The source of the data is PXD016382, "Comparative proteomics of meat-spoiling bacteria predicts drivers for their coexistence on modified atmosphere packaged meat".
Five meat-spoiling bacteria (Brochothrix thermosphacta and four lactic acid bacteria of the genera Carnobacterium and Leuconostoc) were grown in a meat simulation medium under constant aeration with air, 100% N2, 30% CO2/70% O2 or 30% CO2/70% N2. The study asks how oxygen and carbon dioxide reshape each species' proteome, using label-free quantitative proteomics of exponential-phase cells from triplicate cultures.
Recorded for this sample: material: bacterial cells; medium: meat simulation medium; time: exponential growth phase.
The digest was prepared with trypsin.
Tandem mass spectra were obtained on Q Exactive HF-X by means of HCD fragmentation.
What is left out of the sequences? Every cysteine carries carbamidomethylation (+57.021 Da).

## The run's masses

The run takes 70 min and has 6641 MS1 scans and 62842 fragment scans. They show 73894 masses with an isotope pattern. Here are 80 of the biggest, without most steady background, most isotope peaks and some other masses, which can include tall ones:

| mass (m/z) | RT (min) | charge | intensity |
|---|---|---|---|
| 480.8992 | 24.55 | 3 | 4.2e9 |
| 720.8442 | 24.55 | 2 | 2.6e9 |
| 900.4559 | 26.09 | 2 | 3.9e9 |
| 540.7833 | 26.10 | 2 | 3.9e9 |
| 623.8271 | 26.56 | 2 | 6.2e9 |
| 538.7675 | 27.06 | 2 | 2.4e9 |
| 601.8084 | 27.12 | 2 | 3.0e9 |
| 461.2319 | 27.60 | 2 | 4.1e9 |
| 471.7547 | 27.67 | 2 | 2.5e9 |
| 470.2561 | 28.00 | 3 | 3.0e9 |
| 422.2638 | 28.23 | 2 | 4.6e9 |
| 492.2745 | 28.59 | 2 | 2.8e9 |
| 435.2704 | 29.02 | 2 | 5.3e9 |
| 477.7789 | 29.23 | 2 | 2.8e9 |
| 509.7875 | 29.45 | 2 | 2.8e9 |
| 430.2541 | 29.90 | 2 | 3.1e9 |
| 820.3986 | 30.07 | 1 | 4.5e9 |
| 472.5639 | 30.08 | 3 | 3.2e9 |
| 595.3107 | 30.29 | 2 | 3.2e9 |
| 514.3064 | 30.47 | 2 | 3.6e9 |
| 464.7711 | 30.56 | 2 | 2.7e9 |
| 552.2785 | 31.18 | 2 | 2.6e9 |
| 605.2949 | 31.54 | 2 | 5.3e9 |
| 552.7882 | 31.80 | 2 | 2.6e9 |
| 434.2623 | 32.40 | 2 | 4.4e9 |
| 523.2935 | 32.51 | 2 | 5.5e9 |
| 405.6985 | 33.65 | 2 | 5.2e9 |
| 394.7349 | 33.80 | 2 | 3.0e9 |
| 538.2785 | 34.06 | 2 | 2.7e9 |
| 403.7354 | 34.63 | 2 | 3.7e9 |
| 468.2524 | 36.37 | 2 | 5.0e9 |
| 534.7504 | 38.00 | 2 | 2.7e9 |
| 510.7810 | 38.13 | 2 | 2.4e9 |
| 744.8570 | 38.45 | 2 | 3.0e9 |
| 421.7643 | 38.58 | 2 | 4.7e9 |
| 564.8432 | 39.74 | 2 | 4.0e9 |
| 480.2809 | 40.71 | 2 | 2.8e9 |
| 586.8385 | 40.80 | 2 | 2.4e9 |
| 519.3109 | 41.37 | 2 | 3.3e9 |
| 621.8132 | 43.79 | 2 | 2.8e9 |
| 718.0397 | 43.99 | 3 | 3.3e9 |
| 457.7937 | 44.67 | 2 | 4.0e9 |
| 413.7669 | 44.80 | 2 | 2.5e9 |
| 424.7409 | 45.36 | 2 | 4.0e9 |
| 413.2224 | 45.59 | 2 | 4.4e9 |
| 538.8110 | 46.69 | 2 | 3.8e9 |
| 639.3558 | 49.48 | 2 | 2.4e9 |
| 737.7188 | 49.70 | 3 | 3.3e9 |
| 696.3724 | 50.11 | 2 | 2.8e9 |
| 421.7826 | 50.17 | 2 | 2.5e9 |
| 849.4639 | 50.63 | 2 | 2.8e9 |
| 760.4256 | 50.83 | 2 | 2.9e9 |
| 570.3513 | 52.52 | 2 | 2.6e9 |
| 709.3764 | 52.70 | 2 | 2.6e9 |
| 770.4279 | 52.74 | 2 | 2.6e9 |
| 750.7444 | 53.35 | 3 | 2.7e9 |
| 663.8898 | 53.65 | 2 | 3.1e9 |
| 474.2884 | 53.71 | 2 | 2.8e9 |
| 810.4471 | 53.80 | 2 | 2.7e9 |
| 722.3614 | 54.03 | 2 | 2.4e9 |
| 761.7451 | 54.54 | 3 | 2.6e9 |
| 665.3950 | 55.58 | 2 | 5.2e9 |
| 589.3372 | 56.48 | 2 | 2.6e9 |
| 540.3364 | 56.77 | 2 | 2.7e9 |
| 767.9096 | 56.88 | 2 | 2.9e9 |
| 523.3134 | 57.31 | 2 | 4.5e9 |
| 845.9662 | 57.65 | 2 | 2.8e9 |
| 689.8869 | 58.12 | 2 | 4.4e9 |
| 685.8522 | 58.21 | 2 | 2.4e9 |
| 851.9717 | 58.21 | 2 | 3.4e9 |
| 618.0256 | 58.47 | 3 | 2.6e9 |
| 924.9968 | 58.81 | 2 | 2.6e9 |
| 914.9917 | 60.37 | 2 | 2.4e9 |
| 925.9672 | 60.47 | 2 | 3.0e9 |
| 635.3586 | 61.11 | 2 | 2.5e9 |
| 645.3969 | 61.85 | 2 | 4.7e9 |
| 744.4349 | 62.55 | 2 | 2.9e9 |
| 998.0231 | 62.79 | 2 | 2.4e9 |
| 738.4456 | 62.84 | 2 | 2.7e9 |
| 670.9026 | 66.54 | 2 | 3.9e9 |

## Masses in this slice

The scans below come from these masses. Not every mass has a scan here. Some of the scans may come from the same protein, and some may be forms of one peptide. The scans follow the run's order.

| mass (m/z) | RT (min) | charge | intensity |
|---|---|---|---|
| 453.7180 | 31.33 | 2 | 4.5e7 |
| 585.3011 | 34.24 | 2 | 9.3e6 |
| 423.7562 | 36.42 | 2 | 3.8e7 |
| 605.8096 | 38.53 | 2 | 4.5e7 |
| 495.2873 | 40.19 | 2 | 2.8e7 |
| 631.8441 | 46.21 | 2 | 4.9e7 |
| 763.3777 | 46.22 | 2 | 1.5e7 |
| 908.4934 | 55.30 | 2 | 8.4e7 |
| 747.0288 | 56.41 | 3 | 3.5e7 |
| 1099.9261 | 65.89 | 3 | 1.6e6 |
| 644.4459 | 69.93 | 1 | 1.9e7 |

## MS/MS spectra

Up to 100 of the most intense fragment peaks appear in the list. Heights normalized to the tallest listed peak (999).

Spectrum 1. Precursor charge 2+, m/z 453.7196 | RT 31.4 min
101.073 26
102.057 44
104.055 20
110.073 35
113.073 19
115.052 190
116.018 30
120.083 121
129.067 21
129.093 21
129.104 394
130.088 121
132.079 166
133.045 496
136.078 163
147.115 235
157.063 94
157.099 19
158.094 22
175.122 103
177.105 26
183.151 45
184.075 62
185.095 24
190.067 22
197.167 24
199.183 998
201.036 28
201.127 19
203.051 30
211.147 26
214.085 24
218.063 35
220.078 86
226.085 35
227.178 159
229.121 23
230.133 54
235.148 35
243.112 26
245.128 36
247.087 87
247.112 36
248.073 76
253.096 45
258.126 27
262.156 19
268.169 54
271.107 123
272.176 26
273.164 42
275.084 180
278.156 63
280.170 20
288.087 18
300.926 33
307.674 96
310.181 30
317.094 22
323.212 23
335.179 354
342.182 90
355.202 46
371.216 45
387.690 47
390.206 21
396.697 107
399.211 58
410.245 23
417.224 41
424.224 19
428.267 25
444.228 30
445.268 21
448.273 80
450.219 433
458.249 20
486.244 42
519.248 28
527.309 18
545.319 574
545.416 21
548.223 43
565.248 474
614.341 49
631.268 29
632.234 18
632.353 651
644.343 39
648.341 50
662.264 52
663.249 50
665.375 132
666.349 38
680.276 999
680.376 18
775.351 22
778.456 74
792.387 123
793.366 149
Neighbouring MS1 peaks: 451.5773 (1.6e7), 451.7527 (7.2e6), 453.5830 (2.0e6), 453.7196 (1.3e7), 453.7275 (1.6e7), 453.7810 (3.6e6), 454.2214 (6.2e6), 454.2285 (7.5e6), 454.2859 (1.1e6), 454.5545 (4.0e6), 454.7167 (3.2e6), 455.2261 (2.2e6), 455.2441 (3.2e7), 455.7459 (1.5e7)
Fragment ions: 147.115 y1, 278.156 y2, 335.179 y3, 545.319 y5, 273.164 y5 2+, 632.353 y6, 792.387 y7, 396.697 y7 2+, 115.052 b2, 275.084 b3, 129.104 y1-H2O, 130.088 y1-NH3, 614.341 y6-H2O, 307.674 y6-H2O 2+, 775.351 y7-NH3, 387.690 y7-H2O 2+, 247.087 a3, 268.169 int PIG, 355.202 int SPIG, 399.211 int PIGM, 104.055 imm M, 133.045 imm C(cam)
Best candidate: GGCSPIGMK
Est. probability: 0.99
Alternatives: none
Protein: Cys-tRNA(Pro)/Cys-tRNA(Cys) deacylase (ybaK, A0AAW9K1J4)

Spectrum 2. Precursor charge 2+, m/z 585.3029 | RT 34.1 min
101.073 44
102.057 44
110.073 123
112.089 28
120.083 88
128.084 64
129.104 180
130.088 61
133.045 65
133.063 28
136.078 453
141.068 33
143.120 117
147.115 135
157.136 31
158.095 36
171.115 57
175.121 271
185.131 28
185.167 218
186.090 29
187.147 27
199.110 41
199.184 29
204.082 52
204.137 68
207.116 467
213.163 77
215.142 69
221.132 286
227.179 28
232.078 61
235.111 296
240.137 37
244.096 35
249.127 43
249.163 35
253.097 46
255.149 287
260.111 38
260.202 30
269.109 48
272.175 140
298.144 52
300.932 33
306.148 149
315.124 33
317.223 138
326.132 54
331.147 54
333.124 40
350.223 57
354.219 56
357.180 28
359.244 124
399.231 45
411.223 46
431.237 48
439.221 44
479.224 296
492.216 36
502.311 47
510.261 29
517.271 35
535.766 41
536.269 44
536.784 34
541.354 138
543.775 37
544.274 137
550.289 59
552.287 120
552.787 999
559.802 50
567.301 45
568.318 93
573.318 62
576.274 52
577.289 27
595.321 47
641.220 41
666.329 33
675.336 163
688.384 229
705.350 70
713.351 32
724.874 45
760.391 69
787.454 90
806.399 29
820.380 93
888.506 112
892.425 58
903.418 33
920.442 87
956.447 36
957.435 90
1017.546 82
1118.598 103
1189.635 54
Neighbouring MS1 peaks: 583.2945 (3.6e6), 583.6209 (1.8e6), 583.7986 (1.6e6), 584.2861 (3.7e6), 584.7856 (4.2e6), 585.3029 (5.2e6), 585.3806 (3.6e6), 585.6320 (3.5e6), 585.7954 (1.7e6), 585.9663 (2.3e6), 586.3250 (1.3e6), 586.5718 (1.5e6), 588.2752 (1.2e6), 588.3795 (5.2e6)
Fragment ions: none
Best candidate: no reliable match

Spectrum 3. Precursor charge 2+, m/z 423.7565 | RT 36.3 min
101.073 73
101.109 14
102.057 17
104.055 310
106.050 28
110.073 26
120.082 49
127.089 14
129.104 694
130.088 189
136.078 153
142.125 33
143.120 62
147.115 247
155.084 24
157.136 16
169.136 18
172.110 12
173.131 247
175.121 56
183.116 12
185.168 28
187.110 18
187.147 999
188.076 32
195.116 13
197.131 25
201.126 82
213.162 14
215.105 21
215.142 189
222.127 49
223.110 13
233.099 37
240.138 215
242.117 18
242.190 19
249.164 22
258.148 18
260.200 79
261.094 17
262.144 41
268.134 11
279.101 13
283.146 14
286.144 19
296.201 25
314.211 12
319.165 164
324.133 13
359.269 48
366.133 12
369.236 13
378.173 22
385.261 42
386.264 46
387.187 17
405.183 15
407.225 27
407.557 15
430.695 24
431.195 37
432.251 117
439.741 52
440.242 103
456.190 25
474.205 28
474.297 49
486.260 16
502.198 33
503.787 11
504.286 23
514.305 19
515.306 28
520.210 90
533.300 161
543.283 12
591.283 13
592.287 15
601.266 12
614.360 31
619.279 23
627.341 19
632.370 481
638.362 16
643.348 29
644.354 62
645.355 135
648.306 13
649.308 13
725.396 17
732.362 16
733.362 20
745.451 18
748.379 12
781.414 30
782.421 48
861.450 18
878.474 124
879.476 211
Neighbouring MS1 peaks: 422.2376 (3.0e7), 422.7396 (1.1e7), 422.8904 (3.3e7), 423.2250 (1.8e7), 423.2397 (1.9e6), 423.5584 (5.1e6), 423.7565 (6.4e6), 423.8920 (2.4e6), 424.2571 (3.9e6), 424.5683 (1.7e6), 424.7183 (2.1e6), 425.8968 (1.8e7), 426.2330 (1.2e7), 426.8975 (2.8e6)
Fragment ions: 147.115 y1, 262.144 y2, 319.165 y3, 432.251 y4, 533.300 y5, 632.370 y6, 745.451 y7, 215.142 b2, 314.211 b3, 129.104 y1-H2O, 130.088 y1-NH3, 258.148 y5-H2O 2+, 614.360 y6-H2O, 197.131 b2-H2O, 296.201 b3-H2O, 187.147 a2, 286.144 int IGD, 101.109 imm K
Best candidate: TIVTIGDK
Est. probability: 0.99
Alternatives: none
Protein: Cys-tRNA(Pro)/Cys-tRNA(Cys) deacylase (ybaK, A0AAW9K1J4)

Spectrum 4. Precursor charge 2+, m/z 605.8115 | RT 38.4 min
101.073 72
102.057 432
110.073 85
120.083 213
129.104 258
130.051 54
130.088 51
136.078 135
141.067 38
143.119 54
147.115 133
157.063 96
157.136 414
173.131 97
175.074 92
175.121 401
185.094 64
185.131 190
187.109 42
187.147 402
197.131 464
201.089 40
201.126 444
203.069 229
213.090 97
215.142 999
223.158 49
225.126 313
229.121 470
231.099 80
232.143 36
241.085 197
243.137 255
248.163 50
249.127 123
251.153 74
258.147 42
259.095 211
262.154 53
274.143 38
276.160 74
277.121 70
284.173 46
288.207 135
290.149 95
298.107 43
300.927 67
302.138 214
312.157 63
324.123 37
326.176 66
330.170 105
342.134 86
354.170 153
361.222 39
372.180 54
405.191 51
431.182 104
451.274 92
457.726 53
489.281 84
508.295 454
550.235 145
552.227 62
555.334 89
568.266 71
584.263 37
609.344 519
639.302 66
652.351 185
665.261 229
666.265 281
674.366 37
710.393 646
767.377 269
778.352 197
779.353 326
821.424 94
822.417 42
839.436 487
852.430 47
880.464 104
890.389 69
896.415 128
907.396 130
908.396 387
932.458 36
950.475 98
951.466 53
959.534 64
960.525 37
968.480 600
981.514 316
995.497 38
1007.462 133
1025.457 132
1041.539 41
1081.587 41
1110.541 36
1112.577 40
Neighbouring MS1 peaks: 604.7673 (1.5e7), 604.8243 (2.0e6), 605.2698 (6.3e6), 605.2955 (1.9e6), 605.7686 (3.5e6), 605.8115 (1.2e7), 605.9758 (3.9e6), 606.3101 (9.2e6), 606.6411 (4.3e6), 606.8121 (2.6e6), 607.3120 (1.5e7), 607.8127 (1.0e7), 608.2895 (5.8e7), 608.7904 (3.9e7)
Fragment ions: 175.121 y1, 288.207 y2, 451.274 y3, 508.295 y4, 609.344 y5, 710.393 y6, 839.436 y7, 968.480 y8, 243.137 b2, 372.180 b3, 821.424 y7-H2O, 822.417 y7-NH3, 950.475 y8-H2O, 225.126 b2-H2O, 354.170 b3-H2O, 584.263 b5-H2O, 102.057 a1, 215.142 a2, 136.078 imm Y
Best candidate: ELEETTGYIR
Est. probability: 0.99
Alternatives: none
Protein: Cys-tRNA(Pro)/Cys-tRNA(Cys) deacylase (ybaK, A0AAW9K1J4)
Likely co-fragmented peptide: VETLDYQVSR (2+, m/z 605.32): 229.121 b2, 262.154 y2, 330.170 b3, 361.222 y3, 489.281 y4, 652.351 y5, 767.377 y6, 880.464 y7, 981.514 y8

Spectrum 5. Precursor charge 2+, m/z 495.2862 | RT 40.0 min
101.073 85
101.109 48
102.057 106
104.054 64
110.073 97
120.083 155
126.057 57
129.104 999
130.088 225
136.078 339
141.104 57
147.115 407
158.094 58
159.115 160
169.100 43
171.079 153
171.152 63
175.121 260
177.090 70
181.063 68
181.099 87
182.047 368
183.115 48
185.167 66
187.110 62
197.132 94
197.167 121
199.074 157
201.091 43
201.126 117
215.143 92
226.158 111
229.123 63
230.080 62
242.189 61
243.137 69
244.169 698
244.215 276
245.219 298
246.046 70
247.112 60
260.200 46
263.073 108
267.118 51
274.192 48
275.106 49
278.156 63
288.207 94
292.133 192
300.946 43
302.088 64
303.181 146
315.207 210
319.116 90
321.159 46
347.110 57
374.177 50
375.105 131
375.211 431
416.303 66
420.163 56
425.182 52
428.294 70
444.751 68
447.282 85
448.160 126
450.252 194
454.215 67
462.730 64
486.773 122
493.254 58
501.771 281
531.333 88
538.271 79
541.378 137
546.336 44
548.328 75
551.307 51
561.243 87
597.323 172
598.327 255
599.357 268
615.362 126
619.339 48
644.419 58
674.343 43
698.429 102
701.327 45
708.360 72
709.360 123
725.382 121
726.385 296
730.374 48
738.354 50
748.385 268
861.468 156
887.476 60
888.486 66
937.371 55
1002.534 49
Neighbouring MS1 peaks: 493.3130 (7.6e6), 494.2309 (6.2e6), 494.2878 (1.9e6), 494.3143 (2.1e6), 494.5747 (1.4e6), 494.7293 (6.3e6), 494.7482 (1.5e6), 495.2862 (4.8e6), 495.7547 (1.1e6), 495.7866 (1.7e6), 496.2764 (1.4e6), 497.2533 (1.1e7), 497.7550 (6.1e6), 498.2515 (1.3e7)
Fragment ions: 147.115 y1, 278.156 y2, 375.211 y3, 619.339 y5, 748.385 y6, 861.468 y7, 242.189 b2, 615.362 b5, 129.104 y1-H2O, 130.088 y1-NH3, 730.374 y6-H2O, 101.109 a1, 486.773 precursor-NH3 2+, 102.057 imm E, 104.054 imm M
Best candidate: KIEMLPMK
Est. probability: 0.99
Alternatives: none
Protein: Cys-tRNA(Pro)/Cys-tRNA(Cys) deacylase (ybaK, A0AAW9K1J4)
Likely co-fragmented peptide: DM(+15.99)QFFGAR (2+, m/z 494.23): 175.121 y1, 263.073 b2, 303.181 y3, 450.252 y4, 597.323 y5, 725.382 y6

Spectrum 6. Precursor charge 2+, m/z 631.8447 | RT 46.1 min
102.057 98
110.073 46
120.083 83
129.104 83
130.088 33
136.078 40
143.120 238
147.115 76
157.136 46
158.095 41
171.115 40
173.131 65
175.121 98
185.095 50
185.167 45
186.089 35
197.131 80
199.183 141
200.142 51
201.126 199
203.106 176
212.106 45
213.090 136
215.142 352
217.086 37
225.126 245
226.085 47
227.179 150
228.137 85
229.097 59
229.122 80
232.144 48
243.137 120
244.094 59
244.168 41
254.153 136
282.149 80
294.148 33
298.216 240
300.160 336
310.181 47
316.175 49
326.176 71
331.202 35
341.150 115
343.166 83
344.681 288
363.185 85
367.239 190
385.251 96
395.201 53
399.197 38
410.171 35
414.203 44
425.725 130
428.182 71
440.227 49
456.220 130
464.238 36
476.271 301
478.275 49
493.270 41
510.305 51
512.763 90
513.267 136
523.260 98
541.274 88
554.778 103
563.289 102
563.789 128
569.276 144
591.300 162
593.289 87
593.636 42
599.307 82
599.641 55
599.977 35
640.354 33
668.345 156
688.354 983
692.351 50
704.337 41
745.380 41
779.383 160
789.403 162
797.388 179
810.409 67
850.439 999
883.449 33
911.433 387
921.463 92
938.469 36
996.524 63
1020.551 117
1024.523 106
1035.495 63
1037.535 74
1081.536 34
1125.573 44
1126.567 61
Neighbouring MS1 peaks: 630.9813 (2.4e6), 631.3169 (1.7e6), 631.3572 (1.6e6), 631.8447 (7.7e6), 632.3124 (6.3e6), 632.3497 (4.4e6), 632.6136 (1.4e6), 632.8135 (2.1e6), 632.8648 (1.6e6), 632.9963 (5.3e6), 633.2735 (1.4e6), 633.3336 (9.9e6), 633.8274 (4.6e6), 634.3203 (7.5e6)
Fragment ions: 147.115 y1, 310.181 y2, 850.439 y7, 425.725 y7 2+, 1020.551 y9, 243.137 b2, 300.160 b3, 129.104 y1-H2O, 130.088 y1-NH3, 493.270 y4-NH3, 225.126 b2-H2O, 282.149 b3-H2O, 102.057 a1, 215.142 a2, 341.150 int PNE, 428.182 int PNES, 704.337 int PNESIY, 136.078 imm Y
Best candidate: ELGIPNESIYK
Est. probability: 0.99
Alternatives: none
Protein: Cys-tRNA(Pro)/Cys-tRNA(Cys) deacylase (ybaK, A0AAW9K1J4)

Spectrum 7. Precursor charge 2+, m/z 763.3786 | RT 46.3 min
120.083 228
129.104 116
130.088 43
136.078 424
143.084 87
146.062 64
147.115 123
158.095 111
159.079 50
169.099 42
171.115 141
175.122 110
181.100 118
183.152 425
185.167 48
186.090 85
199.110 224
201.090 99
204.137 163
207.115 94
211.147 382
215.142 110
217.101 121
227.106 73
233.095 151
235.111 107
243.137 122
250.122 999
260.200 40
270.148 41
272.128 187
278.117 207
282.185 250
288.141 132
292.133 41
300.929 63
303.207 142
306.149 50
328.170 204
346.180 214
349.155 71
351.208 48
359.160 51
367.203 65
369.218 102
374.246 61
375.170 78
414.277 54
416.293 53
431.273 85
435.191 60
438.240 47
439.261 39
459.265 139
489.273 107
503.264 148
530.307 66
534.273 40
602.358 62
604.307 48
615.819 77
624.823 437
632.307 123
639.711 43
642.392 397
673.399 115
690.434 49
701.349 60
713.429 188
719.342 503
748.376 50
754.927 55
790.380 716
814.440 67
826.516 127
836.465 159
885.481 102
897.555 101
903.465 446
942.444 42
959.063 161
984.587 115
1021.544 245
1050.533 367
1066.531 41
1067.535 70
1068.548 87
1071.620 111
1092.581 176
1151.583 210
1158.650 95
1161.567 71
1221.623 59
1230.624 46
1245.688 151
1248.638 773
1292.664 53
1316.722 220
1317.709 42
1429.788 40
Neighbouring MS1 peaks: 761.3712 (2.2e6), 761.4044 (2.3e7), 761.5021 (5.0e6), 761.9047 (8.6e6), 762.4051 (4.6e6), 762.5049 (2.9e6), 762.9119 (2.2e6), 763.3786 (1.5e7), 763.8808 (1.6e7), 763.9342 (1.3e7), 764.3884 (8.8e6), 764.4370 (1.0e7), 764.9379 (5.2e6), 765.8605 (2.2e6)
Fragment ions: 175.122 y1, 503.264 y4, 632.307 y5, 719.342 y6, 790.380 y7, 903.465 y8, 1050.533 y9, 1151.583 y10, 1248.638 y11, 624.823 y11 2+, 278.117 b2, 375.170 b3, 158.095 y1-NH3, 1230.624 y11-H2O, 615.819 y11-H2O 2+, 250.122 a2, 159.079 int AS, 171.115 int PT-CO, 181.100 int PT-H2O, 199.110 int PT, 201.090 int EA, 328.170 int PTF-H2O, 346.180 int PTF, 359.160 int ASEA, 459.265 int PTFL, 530.307 int PTFLA, 120.083 imm F, 136.078 imm Y
Best candidate: NYPTFLASEAQER
Est. probability: 0.99
Alternatives: none
Protein: Cys-tRNA(Pro)/Cys-tRNA(Cys) deacylase (ybaK, A0AAW9K1J4)
Likely co-fragmented peptide: FSAEAGQYAIDNIK (2+, m/z 763.89): 147.115 y1, 235.111 b2, 260.200 y2, 306.149 b3, 374.246 y3, 435.191 b4, 489.273 y4, 602.358 y5, 673.399 y6, 836.465 y7, 1021.544 y9, 1092.581 y10, 1221.623 y11, 1292.664 y12

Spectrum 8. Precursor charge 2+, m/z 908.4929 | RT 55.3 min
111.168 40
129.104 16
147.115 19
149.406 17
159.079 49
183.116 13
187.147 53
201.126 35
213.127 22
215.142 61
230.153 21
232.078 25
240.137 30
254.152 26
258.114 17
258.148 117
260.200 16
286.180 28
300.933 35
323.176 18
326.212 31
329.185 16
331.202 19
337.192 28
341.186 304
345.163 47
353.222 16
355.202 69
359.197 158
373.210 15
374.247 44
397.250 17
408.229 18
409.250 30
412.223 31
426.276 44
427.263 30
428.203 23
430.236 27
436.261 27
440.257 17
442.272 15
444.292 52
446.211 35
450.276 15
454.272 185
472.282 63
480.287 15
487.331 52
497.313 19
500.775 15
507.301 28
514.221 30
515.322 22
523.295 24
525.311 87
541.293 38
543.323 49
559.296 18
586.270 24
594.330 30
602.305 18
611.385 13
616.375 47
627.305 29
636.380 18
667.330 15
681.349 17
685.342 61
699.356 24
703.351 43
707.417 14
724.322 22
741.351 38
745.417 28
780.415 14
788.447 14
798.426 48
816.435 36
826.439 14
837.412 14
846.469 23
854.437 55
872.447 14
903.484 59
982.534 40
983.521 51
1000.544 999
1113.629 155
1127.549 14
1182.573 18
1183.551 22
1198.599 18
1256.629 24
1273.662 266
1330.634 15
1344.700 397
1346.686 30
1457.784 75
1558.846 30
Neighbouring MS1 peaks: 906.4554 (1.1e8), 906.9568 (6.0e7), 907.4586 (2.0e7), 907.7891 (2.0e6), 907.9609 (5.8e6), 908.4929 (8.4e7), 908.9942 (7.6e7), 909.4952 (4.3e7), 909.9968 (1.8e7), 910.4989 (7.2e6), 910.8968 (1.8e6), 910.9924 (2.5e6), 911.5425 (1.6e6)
Fragment ions: 147.115 y1, 260.200 y2, 374.247 y3, 487.331 y4, 616.375 y5, 745.417 y6, 846.469 y7, 903.484 y8, 1000.544 y9, 500.775 y9 2+, 1113.629 y10, 1273.662 y11, 1344.700 y12, 1457.784 y13, 1558.846 y14, 159.079 b2, 258.148 b3, 359.197 b4, 472.282 b5, 543.323 b6, 703.351 b7, 816.435 b8, 129.104 y1-H2O, 982.534 y9-H2O, 983.521 y9-NH3, 1256.629 y11-NH3, 240.137 b3-H2O, 341.186 b4-H2O, 454.272 b5-H2O, 525.311 b6-H2O, 685.342 b7-H2O, 798.426 b8-H2O, 230.153 a3, 331.202 a4, 515.322 a6, 788.447 a8, 183.116 int VT-H2O, 187.147 int TI-CO, 201.126 int VT, 215.142 int TI, 232.078 int AC, 286.180 int TIA, 345.163 int IAC, 428.203 int CLPG, 446.211 int TIAC, 514.221 int PGTEE, 627.305 int PGTEEL
Best candidate: TGVTIACLPGTEELNLK
Est. probability: 0.99
Alternatives: none
Protein: Cys-tRNA(Pro)/Cys-tRNA(Cys) deacylase (ybaK, A0AAW9K1J4)

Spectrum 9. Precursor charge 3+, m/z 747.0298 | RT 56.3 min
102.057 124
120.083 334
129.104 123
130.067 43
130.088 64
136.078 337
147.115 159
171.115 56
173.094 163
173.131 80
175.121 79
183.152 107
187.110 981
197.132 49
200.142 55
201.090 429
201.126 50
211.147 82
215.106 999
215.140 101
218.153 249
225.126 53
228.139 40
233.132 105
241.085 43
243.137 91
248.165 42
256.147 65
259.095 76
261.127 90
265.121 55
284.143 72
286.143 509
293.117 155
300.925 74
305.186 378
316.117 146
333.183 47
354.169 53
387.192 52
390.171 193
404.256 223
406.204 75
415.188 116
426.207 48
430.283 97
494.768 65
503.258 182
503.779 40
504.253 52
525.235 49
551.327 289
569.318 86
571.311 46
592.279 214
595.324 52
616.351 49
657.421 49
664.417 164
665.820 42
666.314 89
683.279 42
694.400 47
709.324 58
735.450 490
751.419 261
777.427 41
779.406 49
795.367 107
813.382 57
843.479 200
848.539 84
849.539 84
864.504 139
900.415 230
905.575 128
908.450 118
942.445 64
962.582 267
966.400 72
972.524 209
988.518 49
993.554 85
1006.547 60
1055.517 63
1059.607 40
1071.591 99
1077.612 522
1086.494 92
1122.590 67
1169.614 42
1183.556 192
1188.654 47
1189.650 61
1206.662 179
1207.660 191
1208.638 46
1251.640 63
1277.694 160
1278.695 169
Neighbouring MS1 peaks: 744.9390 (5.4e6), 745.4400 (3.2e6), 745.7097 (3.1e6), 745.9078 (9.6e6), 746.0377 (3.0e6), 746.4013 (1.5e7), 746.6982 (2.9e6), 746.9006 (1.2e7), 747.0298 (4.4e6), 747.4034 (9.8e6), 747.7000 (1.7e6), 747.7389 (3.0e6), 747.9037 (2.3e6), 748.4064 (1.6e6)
Fragment ions: 147.115 y1, 218.153 y2, 333.183 y3, 569.318 y5, 813.382 y7, 900.415 y8, 1086.494 y9, 1183.556 y10, 592.279 y10 2+, 665.820 y11 2+, 211.147 b2, 503.258 b4, 616.351 b5, 779.406 b6, 908.450 b7, 1055.517 b8, 129.104 y1-H2O, 130.088 y1-NH3, 200.142 y2-H2O, 201.126 y2-NH3, 795.367 y7-H2O, 183.152 a2, 286.143 int VDA, 390.171 int PYE, 406.204 int YEI, 102.057 imm E, 120.083 imm F, 136.078 imm Y
Best candidate: IPYEIYEFPWSEDHVDAK selected as M+1
Est. probability: 0.99
Alternatives: none
Protein: Cys-tRNA(Pro)/Cys-tRNA(Cys) deacylase (ybaK, A0AAW9K1J4)

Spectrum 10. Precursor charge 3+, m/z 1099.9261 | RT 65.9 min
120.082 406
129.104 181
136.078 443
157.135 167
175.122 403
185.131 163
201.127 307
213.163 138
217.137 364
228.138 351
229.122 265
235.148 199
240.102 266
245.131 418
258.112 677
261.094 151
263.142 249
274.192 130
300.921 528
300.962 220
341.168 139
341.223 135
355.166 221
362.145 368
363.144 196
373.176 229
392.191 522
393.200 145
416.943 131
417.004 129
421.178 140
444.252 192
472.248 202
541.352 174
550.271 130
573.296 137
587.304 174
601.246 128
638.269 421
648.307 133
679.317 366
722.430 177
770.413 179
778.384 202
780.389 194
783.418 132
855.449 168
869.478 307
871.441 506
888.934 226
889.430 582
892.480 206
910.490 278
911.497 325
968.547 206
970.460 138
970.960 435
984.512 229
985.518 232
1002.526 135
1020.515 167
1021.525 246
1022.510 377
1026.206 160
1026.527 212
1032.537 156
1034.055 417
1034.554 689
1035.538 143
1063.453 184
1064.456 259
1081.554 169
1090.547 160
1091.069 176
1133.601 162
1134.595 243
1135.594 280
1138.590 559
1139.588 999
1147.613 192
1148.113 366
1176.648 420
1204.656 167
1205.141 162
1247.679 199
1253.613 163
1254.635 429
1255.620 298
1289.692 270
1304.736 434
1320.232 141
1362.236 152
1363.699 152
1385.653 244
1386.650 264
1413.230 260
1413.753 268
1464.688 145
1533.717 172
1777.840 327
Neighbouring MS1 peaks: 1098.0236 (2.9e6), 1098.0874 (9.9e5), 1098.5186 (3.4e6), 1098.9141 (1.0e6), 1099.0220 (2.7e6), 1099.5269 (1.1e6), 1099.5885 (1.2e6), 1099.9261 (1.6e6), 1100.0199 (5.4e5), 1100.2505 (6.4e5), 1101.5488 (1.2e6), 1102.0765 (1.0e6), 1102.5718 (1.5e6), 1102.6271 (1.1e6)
Fragment ions: none
Best candidate: unknown

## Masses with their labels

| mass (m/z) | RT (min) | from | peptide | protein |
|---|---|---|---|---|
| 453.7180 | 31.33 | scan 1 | GGCSPIGMK | ybaK |
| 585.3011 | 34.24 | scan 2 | unknown | - |
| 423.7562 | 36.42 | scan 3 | TIVTIGDK | ybaK |
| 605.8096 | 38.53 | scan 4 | ELEETTGYIR | ybaK |
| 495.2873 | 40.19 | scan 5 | KIEMLPMK | ybaK |
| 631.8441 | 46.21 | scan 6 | ELGIPNESIYK | ybaK |
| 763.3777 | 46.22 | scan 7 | NYPTFLASEAQER | ybaK |
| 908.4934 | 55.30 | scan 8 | TGVTIACLPGTEELNLK | ybaK |
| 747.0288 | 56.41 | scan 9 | IPYEIYEFPWSEDHVDAK selected as M+1 | ybaK |
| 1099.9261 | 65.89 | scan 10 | unknown | - |
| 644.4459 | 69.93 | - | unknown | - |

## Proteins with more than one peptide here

- Scans 1, 3, 4, 5, 6, 7, 8 and 9: 8 peptides of Cys-tRNA(Pro)/Cys-tRNA(Cys) deacylase (ybaK, A0AAW9K1J4). These scans cover residues 20-37, 42-77, 87-113 and 115-127 of its 164 residues.